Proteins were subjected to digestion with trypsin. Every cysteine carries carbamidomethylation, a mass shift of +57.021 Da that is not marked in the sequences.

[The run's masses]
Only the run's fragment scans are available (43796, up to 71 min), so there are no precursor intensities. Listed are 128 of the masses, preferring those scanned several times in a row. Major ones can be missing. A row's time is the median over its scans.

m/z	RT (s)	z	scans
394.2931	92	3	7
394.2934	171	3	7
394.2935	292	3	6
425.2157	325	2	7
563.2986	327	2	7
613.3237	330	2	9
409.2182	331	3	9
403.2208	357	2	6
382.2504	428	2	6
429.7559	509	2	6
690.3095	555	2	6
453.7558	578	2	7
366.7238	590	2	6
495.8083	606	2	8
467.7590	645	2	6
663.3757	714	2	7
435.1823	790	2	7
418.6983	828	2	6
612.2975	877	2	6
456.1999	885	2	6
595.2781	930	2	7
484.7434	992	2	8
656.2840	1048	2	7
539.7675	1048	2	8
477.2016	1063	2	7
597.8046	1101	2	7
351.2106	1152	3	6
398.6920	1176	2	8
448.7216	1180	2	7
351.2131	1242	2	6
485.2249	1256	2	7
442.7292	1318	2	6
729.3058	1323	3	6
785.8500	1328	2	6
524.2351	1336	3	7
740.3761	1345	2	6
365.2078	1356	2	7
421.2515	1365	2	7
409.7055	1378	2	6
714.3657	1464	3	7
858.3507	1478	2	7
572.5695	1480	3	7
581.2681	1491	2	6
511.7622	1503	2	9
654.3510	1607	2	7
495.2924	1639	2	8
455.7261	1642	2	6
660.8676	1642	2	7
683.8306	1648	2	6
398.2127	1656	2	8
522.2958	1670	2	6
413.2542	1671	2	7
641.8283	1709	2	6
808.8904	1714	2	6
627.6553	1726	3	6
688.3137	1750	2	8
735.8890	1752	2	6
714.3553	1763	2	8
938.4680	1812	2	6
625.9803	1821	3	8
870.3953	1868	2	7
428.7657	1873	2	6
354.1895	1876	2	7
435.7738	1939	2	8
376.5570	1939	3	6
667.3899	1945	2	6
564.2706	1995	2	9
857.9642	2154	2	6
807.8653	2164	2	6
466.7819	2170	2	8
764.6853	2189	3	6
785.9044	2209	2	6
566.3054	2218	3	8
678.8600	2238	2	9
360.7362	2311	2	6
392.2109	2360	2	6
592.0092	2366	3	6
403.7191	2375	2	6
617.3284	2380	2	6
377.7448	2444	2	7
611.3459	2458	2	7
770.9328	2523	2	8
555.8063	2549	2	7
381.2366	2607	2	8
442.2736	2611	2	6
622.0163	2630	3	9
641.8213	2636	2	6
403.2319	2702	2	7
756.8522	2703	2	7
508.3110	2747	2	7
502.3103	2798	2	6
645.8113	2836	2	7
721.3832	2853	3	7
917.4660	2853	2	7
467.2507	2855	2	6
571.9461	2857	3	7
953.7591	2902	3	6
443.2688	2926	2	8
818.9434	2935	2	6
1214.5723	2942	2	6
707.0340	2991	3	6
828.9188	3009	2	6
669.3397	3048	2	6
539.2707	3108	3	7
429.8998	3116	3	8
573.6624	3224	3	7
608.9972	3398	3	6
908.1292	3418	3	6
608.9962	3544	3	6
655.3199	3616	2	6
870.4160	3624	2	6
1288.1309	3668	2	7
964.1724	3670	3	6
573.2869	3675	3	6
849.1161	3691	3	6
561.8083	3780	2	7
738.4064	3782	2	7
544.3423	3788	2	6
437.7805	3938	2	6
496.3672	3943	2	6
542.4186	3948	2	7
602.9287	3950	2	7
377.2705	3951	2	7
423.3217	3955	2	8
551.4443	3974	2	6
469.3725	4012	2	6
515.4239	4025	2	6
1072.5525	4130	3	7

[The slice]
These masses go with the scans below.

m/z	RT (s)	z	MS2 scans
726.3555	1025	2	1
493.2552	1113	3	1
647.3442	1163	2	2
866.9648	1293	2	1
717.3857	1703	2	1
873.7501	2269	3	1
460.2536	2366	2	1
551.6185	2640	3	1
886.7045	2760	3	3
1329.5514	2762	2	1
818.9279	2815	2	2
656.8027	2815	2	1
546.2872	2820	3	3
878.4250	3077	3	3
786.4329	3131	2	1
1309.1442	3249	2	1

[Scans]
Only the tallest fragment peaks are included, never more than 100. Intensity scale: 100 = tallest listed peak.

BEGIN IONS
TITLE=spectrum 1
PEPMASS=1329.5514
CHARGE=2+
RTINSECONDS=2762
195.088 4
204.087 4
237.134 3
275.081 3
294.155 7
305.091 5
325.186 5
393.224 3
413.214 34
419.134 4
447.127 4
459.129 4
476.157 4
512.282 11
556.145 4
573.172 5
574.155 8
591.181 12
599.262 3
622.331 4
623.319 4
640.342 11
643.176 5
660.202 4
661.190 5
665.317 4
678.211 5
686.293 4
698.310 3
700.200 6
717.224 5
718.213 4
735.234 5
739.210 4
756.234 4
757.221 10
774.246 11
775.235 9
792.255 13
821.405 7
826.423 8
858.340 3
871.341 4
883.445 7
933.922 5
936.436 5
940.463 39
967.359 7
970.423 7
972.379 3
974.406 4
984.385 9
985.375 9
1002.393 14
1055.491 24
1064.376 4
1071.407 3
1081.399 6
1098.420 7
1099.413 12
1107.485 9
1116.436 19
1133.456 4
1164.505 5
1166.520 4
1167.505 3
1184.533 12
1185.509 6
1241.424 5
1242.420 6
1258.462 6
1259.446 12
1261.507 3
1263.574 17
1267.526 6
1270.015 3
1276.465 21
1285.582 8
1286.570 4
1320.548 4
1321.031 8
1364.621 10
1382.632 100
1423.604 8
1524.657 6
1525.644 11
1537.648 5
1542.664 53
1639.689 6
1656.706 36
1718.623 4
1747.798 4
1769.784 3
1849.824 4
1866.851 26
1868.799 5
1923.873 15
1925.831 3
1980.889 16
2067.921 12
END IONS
What it could be: {"SGCNGDSGGPLNCPTEDGGWQVHGVT": "99%"}
Annotation: y4 413.21 | y5 512.28 | y6 640.34 | y7 826.42 | y8 883.45 | y9 940.46 | y10 1055.49 | y11 1184.53 | y12 1285.58 | y13 1382.63 | y14 1542.66 | y15 1656.71 | y16 1769.78 | y17 1866.85 | y17^2 933.92 | y18 1923.87 | y19 1980.89 | y20 2067.92 | b3 305.09 | b4 419.13 | b5 476.16 | b6 591.18 | b7 678.21 | b8 735.23 | b9 792.26 | b11 1002.39 | b12 1116.44 | b13 1276.47 | b17 1718.62 | b25^2 1270.02 | y6-H2O 622.33 | y6-NH3 623.32 | y11-H2O 1166.52 | y11-NH3 1167.51 | y13-H2O 1364.62 | y14-H2O 1524.66 | y14-NH3 1525.64 | y15-NH3 1639.69 | y17-NH3 1849.82 | b5-NH3 459.13 | b6-H2O 573.17 | b6-NH3 574.16 | b7-H2O 660.20 | b7-NH3 661.19 | b8-H2O 717.22 | b8-NH3 718.21 | b9-H2O 774.25 | b9-NH3 775.24 | b11-H2O 984.39 | b11-NH3 985.38 | b12-H2O 1098.42 | b12-NH3 1099.41 | b13-H2O 1258.46 | b13-NH3 1259.45 | b25-NH3^2 1261.51 | parent-H2O^2 1320.55 | parent-NH3^2 1321.03 | internal-HG 195.09 | internal-VH 237.13 | internal-CN 275.08 | internal-VHG 294.16 | internal-PLN 325.19 | internal-VHGV 393.22 | internal-CNGD 447.13

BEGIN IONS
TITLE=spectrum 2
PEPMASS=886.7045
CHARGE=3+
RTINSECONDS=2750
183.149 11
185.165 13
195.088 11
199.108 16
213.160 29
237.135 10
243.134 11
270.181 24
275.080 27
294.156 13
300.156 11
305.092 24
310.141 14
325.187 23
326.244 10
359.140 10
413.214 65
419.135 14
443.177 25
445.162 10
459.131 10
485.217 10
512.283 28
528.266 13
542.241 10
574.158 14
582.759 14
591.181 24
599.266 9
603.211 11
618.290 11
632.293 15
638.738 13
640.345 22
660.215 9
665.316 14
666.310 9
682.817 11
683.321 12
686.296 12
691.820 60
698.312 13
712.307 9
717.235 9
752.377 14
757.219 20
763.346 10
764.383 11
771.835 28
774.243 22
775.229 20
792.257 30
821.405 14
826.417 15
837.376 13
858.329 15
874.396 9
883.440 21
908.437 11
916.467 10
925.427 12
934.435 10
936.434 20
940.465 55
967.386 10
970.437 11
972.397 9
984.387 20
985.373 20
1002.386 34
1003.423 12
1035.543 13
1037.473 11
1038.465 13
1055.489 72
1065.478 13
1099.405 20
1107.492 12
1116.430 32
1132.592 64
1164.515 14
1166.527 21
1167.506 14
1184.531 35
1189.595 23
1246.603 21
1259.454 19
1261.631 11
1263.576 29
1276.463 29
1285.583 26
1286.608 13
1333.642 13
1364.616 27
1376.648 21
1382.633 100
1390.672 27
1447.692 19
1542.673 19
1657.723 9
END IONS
Same neutral mass as scan 1, in a different charge state and at about the same time. Recurring here: scan 1's y7, y8, y9, y10, y11, y12, y13 and y14.
What it could be: {"SGCNGDSGGPLNCPTEDGGWQVHGVT": "99%"}
Annotation: y4 413.21 | y5 512.28 | y6 640.35 | y7 826.42 | y8 883.44 | y9 940.47 | y10 1055.49 | y11 1184.53 | y12 1285.58 | y13 1382.63 | y13^2 691.82 | y14 1542.67 | y14^2 771.84 | b3 305.09 | b4 419.14 | b6 591.18 | b9 792.26 | b11 1002.39 | b12 1116.43 | b13 1276.46 | y10-H2O 1037.47 | y10-NH3 1038.47 | y11-H2O 1166.53 | y11-NH3 1167.51 | y13-H2O 1364.62 | y13-H2O^2 682.82 | b5-NH3 459.13 | b6-NH3 574.16 | b8-H2O 717.24 | b9-H2O 774.24 | b9-NH3 775.23 | b11-H2O 984.39 | b11-NH3 985.37 | b12-NH3 1099.41 | b13-NH3 1259.45 | internal-HG 195.09 | internal-PT 199.11 | internal-VH 237.14 | internal-CN 275.08 | internal-VHG 294.16 | internal-PLN 325.19 | internal-CPT 359.14 | internal-PTED 443.18 | internal-PLNC 485.22 | internal-PLNCPT 683.32

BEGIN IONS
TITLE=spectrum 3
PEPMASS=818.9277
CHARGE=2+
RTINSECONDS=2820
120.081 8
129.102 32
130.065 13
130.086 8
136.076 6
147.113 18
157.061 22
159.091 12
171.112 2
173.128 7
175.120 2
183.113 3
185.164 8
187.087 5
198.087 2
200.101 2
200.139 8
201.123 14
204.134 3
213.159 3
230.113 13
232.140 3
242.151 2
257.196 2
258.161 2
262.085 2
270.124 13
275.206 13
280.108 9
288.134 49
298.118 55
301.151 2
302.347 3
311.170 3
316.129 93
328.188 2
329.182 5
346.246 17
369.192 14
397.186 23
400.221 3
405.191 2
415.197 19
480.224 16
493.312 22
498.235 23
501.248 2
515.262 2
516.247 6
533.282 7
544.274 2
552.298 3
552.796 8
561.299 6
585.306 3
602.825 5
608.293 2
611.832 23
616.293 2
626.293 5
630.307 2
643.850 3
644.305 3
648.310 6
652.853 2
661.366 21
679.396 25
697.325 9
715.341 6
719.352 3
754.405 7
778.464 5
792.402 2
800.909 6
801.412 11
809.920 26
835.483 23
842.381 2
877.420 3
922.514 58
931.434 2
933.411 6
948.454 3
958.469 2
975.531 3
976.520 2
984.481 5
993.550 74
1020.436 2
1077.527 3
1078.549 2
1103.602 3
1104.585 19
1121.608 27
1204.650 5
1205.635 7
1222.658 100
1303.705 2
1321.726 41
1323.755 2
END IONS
What it could be: {"EWVTQASGVWFAKK": "99%"}
Annotation: y1 147.11 | y2 275.21 | y3 346.25 | y4 493.31 | y5 679.40 | y6 778.46 | y7 835.48 | y8 922.51 | y9 993.55 | y10 1121.61 | y11 1222.66 | y11^2 611.83 | y12 1321.73 | y12^2 661.37 | y13^2 754.41 | b2 316.13 | b3 415.20 | b4 516.25 | b5 644.31 | b6 715.34 | b9 958.47 | y1-H2O 129.10 | y1-NH3 130.09 | y2-H2O 257.20 | y9-NH3 976.52 | y10-H2O 1103.60 | y10-NH3 1104.59 | y10-H2O^2 552.30 | y10-NH3^2 552.80 | y11-H2O 1204.65 | y11-NH3 1205.64 | y11-H2O^2 602.83 | y12-H2O 1303.71 | y12-NH3^2 652.85 | b2-H2O 298.12 | b3-H2O 397.19 | b4-H2O 498.24 | b5-H2O 626.29 | b6-H2O 697.33 | a2 288.13 | parent-H2O^2 809.92 | internal-VT-CO 173.13 | internal-VT-H2O 183.11 | internal-QA 200.10 | internal-AK 200.14 | internal-VT 201.12 | internal-TQ 230.11 | internal-TQA 301.15 | internal-VTQ-H2O 311.17 | internal-VTQ 329.18 | internal-VTQA 400.22 | internal-WFA 405.19 | internal-WVTQ 515.26 | imm(F) 120.08 | imm(W) 159.09

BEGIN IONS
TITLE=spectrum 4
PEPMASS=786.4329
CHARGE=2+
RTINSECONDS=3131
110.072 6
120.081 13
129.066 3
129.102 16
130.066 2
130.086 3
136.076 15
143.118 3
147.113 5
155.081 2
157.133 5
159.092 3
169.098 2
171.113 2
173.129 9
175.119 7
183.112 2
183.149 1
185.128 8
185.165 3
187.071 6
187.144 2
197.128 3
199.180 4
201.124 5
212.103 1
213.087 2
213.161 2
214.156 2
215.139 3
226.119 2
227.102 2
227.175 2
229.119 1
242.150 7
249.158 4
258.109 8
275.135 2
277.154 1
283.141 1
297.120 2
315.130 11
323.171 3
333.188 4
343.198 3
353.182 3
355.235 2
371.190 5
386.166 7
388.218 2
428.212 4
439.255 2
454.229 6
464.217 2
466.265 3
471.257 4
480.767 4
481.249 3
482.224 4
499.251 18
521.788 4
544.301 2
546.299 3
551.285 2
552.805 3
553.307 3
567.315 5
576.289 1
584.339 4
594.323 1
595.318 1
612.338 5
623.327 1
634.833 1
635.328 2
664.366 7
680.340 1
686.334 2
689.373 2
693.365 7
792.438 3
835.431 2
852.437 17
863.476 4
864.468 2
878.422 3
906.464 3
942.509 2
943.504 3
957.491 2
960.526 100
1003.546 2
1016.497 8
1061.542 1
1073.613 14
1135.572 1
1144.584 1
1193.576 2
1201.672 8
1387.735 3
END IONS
What it could be: {"IAGEQLPAVFNVSAR": "99%"}
Annotation: y1 175.12 | y3 333.19 | y5 546.30 | y6 693.37 | y7 792.44 | y8 863.48 | y9 960.53 | y9^2 480.77 | y10 1073.61 | y11 1201.67 | y13 1387.74 | b2 185.13 | b3 242.15 | b4 371.19 | b5 499.25 | b6 612.34 | y9-H2O 942.51 | y9-NH3 943.50 | b4-H2O 353.18 | b5-NH3 482.22 | b6-H2O 594.32 | a2 157.13 | a3 214.16 | a4 343.20 | a5 471.26 | a6 584.34 | internal-AG 129.07 | internal-AV-CO 143.12 | internal-PA 169.10 | internal-AV 171.11 | internal-GE 187.07 | internal-EQ 258.11 | internal-GEQ-H2O 297.12 | internal-GEQ 315.13 | internal-AGEQ 386.17 | internal-GEQL 428.21 | imm(F) 120.08

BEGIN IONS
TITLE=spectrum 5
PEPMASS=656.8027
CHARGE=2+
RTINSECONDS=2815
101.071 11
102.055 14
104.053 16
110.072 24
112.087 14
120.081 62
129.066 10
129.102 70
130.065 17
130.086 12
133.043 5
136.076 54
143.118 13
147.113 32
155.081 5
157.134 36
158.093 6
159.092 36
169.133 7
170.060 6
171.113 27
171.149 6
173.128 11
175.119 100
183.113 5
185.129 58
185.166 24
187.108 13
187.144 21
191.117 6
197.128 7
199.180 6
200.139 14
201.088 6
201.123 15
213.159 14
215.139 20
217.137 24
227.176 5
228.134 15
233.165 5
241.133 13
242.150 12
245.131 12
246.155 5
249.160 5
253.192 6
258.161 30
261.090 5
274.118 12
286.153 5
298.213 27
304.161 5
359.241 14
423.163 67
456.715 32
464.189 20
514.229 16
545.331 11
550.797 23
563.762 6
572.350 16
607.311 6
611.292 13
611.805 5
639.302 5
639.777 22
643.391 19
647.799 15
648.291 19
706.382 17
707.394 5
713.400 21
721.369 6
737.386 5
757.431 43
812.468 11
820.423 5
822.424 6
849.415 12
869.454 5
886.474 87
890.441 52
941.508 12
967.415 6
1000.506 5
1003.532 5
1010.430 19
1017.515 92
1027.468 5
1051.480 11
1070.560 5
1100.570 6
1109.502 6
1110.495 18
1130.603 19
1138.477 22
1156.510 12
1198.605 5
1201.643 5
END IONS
What it could be: {"WVDIALECER plus a sodium ion in place of a proton (+21.982 Da), site not determined": "90%"}
Annotation: y1 175.12 | y2 304.16 | y3 464.19 | y7 890.44 | y8^2 514.23 | y9^2 563.76 | b2 286.15 | b3 423.16 | b7 849.42 | b9 1138.48 | y1-NH3 158.09 | y8-NH3 1010.43 | y9-NH3 1109.50 | a2 258.16 | a9 1110.50 | parent-H2O^2 647.80 | parent-NH3^2 648.29 | internal-IAL 298.21 | imm(E) 102.06 | imm(R-NH3) 112.09 | imm(C(cam)) 133.04 | imm(W) 159.09

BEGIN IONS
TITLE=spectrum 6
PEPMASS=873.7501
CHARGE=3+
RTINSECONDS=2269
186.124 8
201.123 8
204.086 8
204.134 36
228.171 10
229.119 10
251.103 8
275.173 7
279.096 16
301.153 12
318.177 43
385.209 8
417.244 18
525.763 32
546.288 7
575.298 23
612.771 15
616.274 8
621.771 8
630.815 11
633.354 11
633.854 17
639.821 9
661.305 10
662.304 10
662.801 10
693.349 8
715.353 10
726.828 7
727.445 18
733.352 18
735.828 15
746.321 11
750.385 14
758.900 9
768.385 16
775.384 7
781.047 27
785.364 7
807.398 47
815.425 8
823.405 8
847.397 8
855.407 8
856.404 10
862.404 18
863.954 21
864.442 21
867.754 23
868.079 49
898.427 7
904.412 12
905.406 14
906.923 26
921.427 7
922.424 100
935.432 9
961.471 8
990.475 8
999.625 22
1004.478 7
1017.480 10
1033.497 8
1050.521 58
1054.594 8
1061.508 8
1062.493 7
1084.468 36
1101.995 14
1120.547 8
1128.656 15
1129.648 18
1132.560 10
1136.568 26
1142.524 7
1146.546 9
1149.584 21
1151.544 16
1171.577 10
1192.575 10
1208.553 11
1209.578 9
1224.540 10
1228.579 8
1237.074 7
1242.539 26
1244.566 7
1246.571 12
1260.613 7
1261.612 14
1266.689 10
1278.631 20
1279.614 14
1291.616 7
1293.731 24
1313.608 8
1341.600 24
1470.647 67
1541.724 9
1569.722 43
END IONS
What it could be: {"YDTTQGRFDGTVEVKDGGFEVNGK": "99%"}
Annotation: y2 204.13 | y3 318.18 | y4 417.24 | y5 546.29 | y6 693.35 | y7 750.39 | y8 807.40 | y9 922.42 | y10 1050.52 | y10^2 525.76 | y11 1149.58 | y11^2 575.30 | y12 1278.63 | y12^2 639.82 | y15^2 768.39 | y21^2 1120.55 | y22^3 781.05 | y23^2 1228.58 | b2 279.10 | b9 1084.47 | b11 1242.54 | b11^2 621.77 | b12 1341.60 | b13 1470.65 | b13^2 735.83 | b14 1569.72 | b14^2 785.36 | b16^2 906.92 | b17^2 935.43 | b20^2 1102.00 | b21^2 1151.54 | b22^2 1208.55 | b23^2 1237.07 | y2-H2O 186.12 | y3-NH3 301.15 | y7-NH3 733.35 | y9-H2O 904.41 | y9-NH3 905.41 | y10-NH3 1033.50 | y11-NH3 1132.56 | y12-H2O 1260.61 | y12-NH3 1261.61 | y12-H2O^2 630.82 | y20-NH3^2 1061.51 | b11-H2O^2 612.77 | b12-H2O^2 662.30 | b12-NH3^2 662.80 | b13-H2O^2 726.83 | b21-H2O^2 1142.52 | a2 251.10 | a12 1313.61 | a14 1541.72 | parent-H2O^3 867.75 | parent-NH3^3 868.08 | internal-TV 201.12 | internal-VK 228.17 | internal-VE 229.12

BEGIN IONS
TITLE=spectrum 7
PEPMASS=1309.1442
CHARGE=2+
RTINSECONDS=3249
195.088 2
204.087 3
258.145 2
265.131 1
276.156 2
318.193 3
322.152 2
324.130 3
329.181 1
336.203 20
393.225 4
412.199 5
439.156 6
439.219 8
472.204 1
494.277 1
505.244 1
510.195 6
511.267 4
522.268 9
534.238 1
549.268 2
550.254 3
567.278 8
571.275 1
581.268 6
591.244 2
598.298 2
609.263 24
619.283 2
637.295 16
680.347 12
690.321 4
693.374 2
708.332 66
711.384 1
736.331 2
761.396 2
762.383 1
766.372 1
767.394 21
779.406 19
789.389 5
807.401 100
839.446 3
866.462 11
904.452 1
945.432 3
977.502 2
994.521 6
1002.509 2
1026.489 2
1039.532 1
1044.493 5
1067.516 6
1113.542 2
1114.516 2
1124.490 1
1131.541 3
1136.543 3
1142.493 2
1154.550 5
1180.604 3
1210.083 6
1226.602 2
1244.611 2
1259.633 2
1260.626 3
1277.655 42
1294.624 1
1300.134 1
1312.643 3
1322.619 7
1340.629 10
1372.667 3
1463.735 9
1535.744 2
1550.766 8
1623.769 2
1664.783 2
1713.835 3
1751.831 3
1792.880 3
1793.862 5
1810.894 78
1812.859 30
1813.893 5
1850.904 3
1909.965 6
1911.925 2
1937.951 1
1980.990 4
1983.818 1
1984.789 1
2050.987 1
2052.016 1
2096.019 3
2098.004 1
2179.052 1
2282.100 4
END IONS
What it could be: {"VVHGEDAVPYSWPWQVSLQYEK": "99%"}
Annotation: y2 276.16 | y3 439.22 | y4 567.28 | y6 767.39 | y7 866.46 | y8 994.52 | y9 1180.60 | y10 1277.66 | y11 1463.74 | y12 1550.77 | y13 1713.84 | y14 1810.89 | y15 1909.97 | y16 1980.99 | y17 2096.02 | y19 2282.10 | y20^2 1210.08 | b3 336.20 | b4 393.23 | b5 522.27 | b6 637.30 | b7 708.33 | b8 807.40 | b9 904.45 | b10 1067.52 | b11 1154.55 | b12 1340.63 | b14 1623.77 | b15 1751.83 | b16 1850.90 | b19 2179.05 | y2-H2O 258.15 | y4-H2O 549.27 | y4-NH3 550.25 | y8-NH3 977.50 | y10-H2O 1259.63 | y10-NH3 1260.63 | y14-H2O 1792.88 | y14-NH3 1793.86 | b3-H2O 318.19 | b6-H2O 619.28 | b7-H2O 690.32 | b8-H2O 789.39 | b11-H2O 1136.54 | b12-H2O 1322.62 | a5 494.28 | a8 779.41 | a12 1312.64 | parent-H2O^2 1300.13 | internal-HG 195.09 | internal-HGE 324.13 | internal-SLQ 329.18 | internal-PWQ 412.20 | internal-HGED 439.16 | internal-PWQV 511.27 | internal-PYSW 534.24 | internal-PWQVS 598.30 | internal-PWQVSL 711.38

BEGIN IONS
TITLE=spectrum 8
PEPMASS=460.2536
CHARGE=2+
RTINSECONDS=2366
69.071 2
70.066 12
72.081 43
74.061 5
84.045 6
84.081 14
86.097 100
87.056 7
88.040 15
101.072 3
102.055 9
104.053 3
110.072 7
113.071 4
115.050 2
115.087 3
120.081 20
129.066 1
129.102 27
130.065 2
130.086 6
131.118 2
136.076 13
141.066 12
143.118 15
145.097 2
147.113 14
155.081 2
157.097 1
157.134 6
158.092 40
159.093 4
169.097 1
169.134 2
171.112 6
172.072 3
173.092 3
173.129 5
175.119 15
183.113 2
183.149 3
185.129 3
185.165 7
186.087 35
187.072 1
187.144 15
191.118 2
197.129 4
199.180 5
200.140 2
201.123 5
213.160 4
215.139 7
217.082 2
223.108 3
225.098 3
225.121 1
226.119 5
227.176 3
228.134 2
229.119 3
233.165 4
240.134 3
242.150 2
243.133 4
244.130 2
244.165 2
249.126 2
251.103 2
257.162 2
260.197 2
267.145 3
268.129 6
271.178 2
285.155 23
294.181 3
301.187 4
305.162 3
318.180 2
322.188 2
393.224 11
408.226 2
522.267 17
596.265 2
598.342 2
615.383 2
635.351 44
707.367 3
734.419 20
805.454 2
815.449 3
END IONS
What it could be: {"NAVLEAFR": "99%"}
Annotation: y1 175.12 | y2 322.19 | y3 393.22 | y4 522.27 | y5 635.35 | y5^2 318.18 | y6 734.42 | y7 805.45 | b2 186.09 | b3 285.16 | y2-NH3 305.16 | b3-H2O 267.15 | b3-NH3 268.13 | a1 87.06 | a2 158.09 | a3 257.16 | internal-AV-CO 143.12 | internal-AV 171.11 | internal-VL-CO 185.17 | internal-VL 213.16 | internal-LE-CO 215.14 | internal-LE-H2O 225.12 | internal-LE 243.13 | imm(V) 72.08 | imm(E-H2O) 84.05 | imm(L/I) 86.10 | imm(E) 102.06 | imm(F) 120.08 | a2 13C 159.09

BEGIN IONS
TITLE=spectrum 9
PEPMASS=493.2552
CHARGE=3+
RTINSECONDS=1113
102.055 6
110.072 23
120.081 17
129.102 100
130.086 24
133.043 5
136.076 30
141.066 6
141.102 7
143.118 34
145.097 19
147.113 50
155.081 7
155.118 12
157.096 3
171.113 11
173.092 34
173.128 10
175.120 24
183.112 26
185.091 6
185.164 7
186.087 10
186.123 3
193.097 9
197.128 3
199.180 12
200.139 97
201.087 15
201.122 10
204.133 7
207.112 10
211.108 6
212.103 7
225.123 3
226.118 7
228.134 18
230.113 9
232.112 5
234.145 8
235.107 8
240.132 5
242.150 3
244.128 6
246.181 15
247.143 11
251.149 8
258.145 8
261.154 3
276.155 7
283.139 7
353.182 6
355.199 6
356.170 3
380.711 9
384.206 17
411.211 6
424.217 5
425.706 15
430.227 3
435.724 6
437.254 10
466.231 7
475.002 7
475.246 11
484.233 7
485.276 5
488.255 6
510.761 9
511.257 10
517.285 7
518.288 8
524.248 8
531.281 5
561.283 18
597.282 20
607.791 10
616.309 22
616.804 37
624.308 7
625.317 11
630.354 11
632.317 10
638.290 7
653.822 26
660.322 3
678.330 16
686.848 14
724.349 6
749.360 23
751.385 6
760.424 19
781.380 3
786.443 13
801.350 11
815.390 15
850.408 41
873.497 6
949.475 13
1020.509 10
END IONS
What it could be: {"NLQTAVTACNKEK picked at isotope +1": "99%"}
Annotation: y1 147.11 | y2 276.16 | y4 518.29 | y5 678.33 | y6 749.36 | y7 850.41 | y7^2 425.71 | y8 949.48 | y8^2 475.25 | y9 1020.51 | y9^2 510.76 | y10^2 561.28 | y11^2 625.32 | b2 228.13 | y1-H2O 129.10 | y1-NH3 130.09 | y2-H2O 258.15 | y8-H2O^2 466.23 | y11-H2O^2 616.31 | y11-NH3^2 616.80 | b2-NH3 211.11 | b5-NH3 511.26 | a2 200.14 | imm(E) 102.06 | imm(C(cam)) 133.04

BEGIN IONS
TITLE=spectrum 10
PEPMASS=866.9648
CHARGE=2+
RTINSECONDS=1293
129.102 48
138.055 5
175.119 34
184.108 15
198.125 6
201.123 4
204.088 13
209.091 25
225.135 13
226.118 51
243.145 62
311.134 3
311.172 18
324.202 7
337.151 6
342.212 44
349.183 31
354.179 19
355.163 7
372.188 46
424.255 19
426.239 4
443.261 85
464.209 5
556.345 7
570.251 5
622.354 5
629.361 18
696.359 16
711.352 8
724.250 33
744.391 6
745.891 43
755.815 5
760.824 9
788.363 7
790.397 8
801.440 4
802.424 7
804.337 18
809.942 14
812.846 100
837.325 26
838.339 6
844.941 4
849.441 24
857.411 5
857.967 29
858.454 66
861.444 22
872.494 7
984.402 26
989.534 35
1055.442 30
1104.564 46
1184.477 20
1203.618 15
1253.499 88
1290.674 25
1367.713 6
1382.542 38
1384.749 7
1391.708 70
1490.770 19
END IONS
What it could be: {"NKVTSVDKANVLDSSR": "99%"}
Annotation: y1 175.12 | y3 349.18 | y4 464.21 | y7 790.40 | y8 861.44 | y9 989.53 | y10 1104.56 | y11 1203.62 | y12 1290.67 | y13 1391.71 | y13^2 696.36 | y14 1490.77 | y14^2 745.89 | y15^2 809.94 | b2 243.15 | b3 342.21 | b4 443.26 | b6 629.36 | b7 744.39 | b8 872.49 | b13 1384.75 | b2-H2O 225.14 | b2-NH3 226.12 | b3-H2O 324.20 | b4-NH3 426.24 | b13-NH3 1367.71 | parent-H2O^2 857.97 | parent-NH3^2 858.45 | internal-VT 201.12

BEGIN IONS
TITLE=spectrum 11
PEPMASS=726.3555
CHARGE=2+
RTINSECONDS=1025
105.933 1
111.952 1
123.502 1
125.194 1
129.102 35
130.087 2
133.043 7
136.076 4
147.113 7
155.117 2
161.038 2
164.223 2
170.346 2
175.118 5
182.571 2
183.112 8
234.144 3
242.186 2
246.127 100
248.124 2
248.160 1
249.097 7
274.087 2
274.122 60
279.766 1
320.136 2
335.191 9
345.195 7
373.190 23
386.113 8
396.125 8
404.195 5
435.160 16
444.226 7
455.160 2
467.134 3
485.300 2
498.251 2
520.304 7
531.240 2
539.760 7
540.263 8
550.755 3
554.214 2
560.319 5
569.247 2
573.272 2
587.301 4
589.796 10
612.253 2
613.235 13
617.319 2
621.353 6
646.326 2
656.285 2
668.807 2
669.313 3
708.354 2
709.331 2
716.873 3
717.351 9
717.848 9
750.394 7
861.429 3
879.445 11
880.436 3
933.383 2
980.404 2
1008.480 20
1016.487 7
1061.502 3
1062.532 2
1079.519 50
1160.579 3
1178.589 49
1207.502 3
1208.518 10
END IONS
What it could be: {"CIVAEEETGKTSK": "99%"}
Annotation: y1 147.11 | y2 234.14 | y3 335.19 | y5 520.30 | y6 621.35 | y7 750.39 | y8 879.45 | y9 1008.48 | y10 1079.52 | y10^2 540.26 | y11 1178.59 | y11^2 589.80 | b2 274.12 | b3 373.19 | b4 444.23 | b5 573.27 | y1-H2O 129.10 | y1-NH3 130.09 | y8-H2O 861.43 | y10-H2O 1061.50 | y11-H2O 1160.58 | b10-NH3^2 550.76 | a1 133.04 | a2 246.13 | a3 345.20 | parent-H2O^2 717.35 | parent-NH3^2 717.85

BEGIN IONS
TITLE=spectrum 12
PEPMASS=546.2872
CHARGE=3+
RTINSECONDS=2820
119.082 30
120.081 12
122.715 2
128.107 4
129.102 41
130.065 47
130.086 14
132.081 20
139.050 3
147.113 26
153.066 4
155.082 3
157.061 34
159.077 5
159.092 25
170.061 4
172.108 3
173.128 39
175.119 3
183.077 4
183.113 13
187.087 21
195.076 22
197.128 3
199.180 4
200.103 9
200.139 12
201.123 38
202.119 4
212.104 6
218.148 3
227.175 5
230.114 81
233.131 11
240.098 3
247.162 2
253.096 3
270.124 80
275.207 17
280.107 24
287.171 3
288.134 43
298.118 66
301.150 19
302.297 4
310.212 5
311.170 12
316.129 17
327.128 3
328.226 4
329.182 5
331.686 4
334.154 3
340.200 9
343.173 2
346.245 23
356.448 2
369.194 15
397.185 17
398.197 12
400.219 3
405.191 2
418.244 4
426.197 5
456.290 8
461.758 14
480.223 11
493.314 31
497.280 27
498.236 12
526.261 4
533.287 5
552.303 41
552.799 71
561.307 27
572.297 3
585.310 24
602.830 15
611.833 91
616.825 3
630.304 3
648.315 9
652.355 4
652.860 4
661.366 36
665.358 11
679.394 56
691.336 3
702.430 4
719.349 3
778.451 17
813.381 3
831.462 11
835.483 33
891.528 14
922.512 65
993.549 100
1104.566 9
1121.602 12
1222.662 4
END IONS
Same neutral mass as scan 3, at another charge and at about the same time. The peaks in common include that scan's y6, y7, y8, y9, y10, y11, y11^2 and y12^2.
What it could be: {"EWVTQASGVWFAKK": "99%"}
Annotation: y1 147.11 | y2 275.21 | y3 346.25 | y4 493.31 | y4^2 247.16 | y5 679.39 | y5^2 340.20 | y6 778.45 | y7 835.48 | y7^2 418.24 | y8 922.51 | y8^2 461.76 | y9 993.55 | y9^2 497.28 | y10 1121.60 | y10^2 561.31 | y11 1222.66 | y11^2 611.83 | y12^2 661.37 | b2 316.13 | y1-H2O 129.10 | y1-NH3 130.09 | y5-NH3^2 331.69 | y10-H2O^2 552.30 | y10-NH3^2 552.80 | y11-H2O^2 602.83 | y12-H2O^2 652.36 | y12-NH3^2 652.86 | b2-H2O 298.12 | b3-H2O 397.19 | b4-H2O 498.24 | a2 288.13 | internal-AS 159.08 | internal-QA-CO 172.11 | internal-VT-CO 173.13 | internal-VT-H2O 183.11 | internal-QA 200.10 | internal-AK 200.14 | internal-VT 201.12 | internal-TQ-CO 202.12 | internal-TQ-H2O 212.10 | internal-TQ 230.11 | internal-TQA 301.15 | internal-VTQ-H2O 311.17 | internal-VTQ 329.18 | internal-WF 334.15 | internal-VTQA 400.22 | internal-WFA 405.19 | internal-WFAK 533.29 | imm(F) 120.08 | imm(W) 159.09

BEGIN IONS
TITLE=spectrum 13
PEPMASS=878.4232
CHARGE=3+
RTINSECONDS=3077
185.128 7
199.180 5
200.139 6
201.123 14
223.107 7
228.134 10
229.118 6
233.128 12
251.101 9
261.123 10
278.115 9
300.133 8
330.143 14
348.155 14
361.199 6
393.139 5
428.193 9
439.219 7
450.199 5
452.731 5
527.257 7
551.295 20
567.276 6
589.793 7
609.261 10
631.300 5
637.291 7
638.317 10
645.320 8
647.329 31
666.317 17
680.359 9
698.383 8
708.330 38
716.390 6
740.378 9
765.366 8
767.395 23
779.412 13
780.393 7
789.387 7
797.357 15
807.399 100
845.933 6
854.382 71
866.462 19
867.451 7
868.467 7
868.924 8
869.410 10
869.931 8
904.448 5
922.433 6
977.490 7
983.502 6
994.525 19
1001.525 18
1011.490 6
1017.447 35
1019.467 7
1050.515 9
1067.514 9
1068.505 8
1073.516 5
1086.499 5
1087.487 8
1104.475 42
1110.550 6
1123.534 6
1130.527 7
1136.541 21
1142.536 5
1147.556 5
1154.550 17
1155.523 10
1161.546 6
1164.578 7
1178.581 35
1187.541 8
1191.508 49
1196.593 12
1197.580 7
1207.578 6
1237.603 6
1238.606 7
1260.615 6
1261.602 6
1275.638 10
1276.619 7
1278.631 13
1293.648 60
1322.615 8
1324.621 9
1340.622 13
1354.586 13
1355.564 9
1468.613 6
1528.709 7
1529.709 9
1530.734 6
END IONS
Relative to scan 7, the neutral mass is about 15.97 Da heavier. Shared peaks include scan 7's b10, b11, b12, y3, y4, y6, y7 and y8. Moved by the same mass: scan 7's y9 to 1196.59, y10 to 1293.65.
What it could be: {"VVHGEDAVPYSWPW[+15.9949]QVSLQYEK": "75%"}
Annotation: y3 439.22 | y4 567.28 | y5 680.36 | y6 767.40 | y7 866.46 | y8 994.53 | y9 1196.59 | y10 1293.65 | y10^2 647.33 | y11^2 740.38 | b6 637.29 | b7 708.33 | b8 807.40 | b9 904.45 | b9^2 452.73 | b10 1067.51 | b11 1154.55 | b12 1340.62 | y8-NH3 977.49 | y9-H2O 1178.58 | y9-H2O^2 589.79 | y10-H2O 1275.64 | y10-NH3 1276.62 | y10-H2O^2 638.32 | b8-H2O 789.39 | b11-H2O 1136.54 | b12-H2O 1322.62 | internal-PYS-H2O 330.14 | internal-PYS 348.16 | internal-PW[+15.9949]Q 428.19 | internal-PW[+15.9949]QV 527.26

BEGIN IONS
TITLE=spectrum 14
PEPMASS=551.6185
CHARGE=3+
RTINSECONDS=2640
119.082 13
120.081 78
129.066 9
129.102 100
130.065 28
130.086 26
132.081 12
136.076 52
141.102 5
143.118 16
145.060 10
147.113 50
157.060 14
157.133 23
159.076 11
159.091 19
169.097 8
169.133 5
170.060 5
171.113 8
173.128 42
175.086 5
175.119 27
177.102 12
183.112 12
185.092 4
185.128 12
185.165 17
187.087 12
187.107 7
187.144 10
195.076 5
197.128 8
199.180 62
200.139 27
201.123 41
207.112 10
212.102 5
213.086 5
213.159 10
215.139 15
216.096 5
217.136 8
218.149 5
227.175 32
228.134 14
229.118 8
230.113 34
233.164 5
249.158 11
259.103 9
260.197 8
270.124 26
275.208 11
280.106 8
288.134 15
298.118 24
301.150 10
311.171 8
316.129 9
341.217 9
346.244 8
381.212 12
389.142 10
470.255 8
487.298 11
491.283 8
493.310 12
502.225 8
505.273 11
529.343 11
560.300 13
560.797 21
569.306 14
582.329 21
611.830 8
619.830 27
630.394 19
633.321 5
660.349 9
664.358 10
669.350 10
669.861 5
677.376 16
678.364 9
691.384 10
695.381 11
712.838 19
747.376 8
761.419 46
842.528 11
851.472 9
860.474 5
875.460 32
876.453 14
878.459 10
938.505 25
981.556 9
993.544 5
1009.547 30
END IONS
Against scan 3, the neutral mass is about 15.99 Da heavier. Shared peaks include scan 3's b2, y1, y2, y3 and y4. Moved by the same mass, divided by the ion's charge: that scan's y5 to 695.38, y7 to 851.47, y8 to 938.51, y9 to 1009.55, y11^2 to 619.83.
What it could be: {"EWVTQASGVW[+15.9949]FAKK": "90%"}
Annotation: y1 147.11 | y2 275.21 | y3 346.24 | y4 493.31 | y5 695.38 | y7 851.47 | y8 938.51 | y9 1009.55 | y9^2 505.27 | y10^2 569.31 | y11^2 619.83 | b2 316.13 | y1-H2O 129.10 | y1-NH3 130.09 | y5-NH3 678.36 | y10-H2O^2 560.30 | y10-NH3^2 560.80 | y12-H2O^2 660.35 | b2-H2O 298.12 | a2 288.13 | internal-ASG 216.10 | internal-TQA 301.15 | imm(F) 120.08 | imm(W) 159.09

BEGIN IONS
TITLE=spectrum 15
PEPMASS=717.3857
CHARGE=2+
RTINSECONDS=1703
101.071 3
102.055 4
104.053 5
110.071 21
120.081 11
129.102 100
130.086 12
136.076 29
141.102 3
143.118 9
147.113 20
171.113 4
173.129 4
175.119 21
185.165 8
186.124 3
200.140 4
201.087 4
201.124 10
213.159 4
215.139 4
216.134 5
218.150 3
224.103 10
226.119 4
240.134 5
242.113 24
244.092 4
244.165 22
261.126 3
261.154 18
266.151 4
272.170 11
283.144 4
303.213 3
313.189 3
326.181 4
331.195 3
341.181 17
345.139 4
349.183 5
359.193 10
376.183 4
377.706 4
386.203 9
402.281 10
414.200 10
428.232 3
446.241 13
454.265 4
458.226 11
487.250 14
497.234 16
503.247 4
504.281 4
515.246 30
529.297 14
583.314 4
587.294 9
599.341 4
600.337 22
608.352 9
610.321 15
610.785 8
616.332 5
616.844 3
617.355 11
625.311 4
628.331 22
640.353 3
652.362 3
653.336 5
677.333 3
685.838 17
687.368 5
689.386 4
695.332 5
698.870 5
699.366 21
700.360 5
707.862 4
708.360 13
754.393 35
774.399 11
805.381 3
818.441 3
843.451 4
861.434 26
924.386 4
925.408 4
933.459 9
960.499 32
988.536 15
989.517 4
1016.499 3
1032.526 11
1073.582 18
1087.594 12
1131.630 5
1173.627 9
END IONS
What it could be: {"MSKVEELLKDNK": "99%"}
Annotation: y1 147.11 | y2 261.15 | y3 376.18 | y4 504.28 | y5 617.36 | y8 988.54 | y9 1087.59 | y10^2 608.35 | b4 446.24 | b10 1173.63 | y1-H2O 129.10 | y1-NH3 130.09 | y4-NH3 487.25 | y5-H2O 599.34 | y5-NH3 600.34 | b4-H2O 428.23 | imm(E) 102.06 | imm(M) 104.05

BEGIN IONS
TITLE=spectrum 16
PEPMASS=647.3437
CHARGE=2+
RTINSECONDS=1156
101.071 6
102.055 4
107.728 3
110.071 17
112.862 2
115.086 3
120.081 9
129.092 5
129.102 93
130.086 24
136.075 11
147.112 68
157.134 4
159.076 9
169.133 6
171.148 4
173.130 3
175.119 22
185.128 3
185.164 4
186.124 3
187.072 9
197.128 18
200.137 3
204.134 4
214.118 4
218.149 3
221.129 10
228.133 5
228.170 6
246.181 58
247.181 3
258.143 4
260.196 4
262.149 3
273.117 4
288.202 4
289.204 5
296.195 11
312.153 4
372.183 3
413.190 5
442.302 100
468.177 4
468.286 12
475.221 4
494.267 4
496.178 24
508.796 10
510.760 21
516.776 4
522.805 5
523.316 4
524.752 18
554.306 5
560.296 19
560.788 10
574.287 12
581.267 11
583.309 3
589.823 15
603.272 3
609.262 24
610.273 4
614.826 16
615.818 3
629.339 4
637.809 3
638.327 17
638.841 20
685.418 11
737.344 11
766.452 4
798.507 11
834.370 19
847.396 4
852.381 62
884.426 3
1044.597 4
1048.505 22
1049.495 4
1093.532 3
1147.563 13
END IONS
What it could be: {"DAGDHIKDPVVK": "99%"}
Annotation: y1 147.11 | y2 246.18 | y4 442.30 | y6 685.42 | y7 798.51 | y8^2 468.29 | y10^2 554.31 | y11^2 589.82 | b2 187.07 | b5 496.18 | b6 609.26 | b8 852.38 | b9^2 475.22 | b10 1048.51 | b10^2 524.75 | b11 1147.56 | b11^2 574.29 | y1-H2O 129.10 | y1-NH3 130.09 | y2-H2O 228.17 | b8-H2O 834.37 | a2 159.08 | a6 581.27 | internal-PV-CO 169.13 | internal-PV 197.13 | internal-PVV 296.20 | internal-DPV 312.15 | internal-DHIK 494.27 | imm(H) 110.07

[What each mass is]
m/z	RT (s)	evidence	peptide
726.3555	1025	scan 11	CIVAEEETGKTSK
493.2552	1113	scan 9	NLQTAVTACNKEK picked at isotope +1
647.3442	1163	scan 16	DAGDHIKDPVVK
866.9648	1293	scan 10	NKVTSVDKANVLDSSR
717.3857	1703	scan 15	MSKVEELLKDNK
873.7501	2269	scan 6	YDTTQGRFDGTVEVKDGGFEVNGK
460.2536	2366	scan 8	NAVLEAFR
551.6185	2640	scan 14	EWVTQASGVW[+15.9949]FAKK
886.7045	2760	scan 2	SGCNGDSGGPLNCPTEDGGWQVHGVT
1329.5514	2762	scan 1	SGCNGDSGGPLNCPTEDGGWQVHGVT
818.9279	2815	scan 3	EWVTQASGVWFAKK
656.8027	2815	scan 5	WVDIALECER with a sodium ion in place of a proton (+21.982 Da); the site is not settled
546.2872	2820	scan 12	EWVTQASGVWFAKK
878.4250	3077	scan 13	VVHGEDAVPYSWPW[+15.9949]QVSLQYEK (uncertain)
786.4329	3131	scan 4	IAGEQLPAVFNVSAR
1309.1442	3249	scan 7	VVHGEDAVPYSWPWQVSLQYEK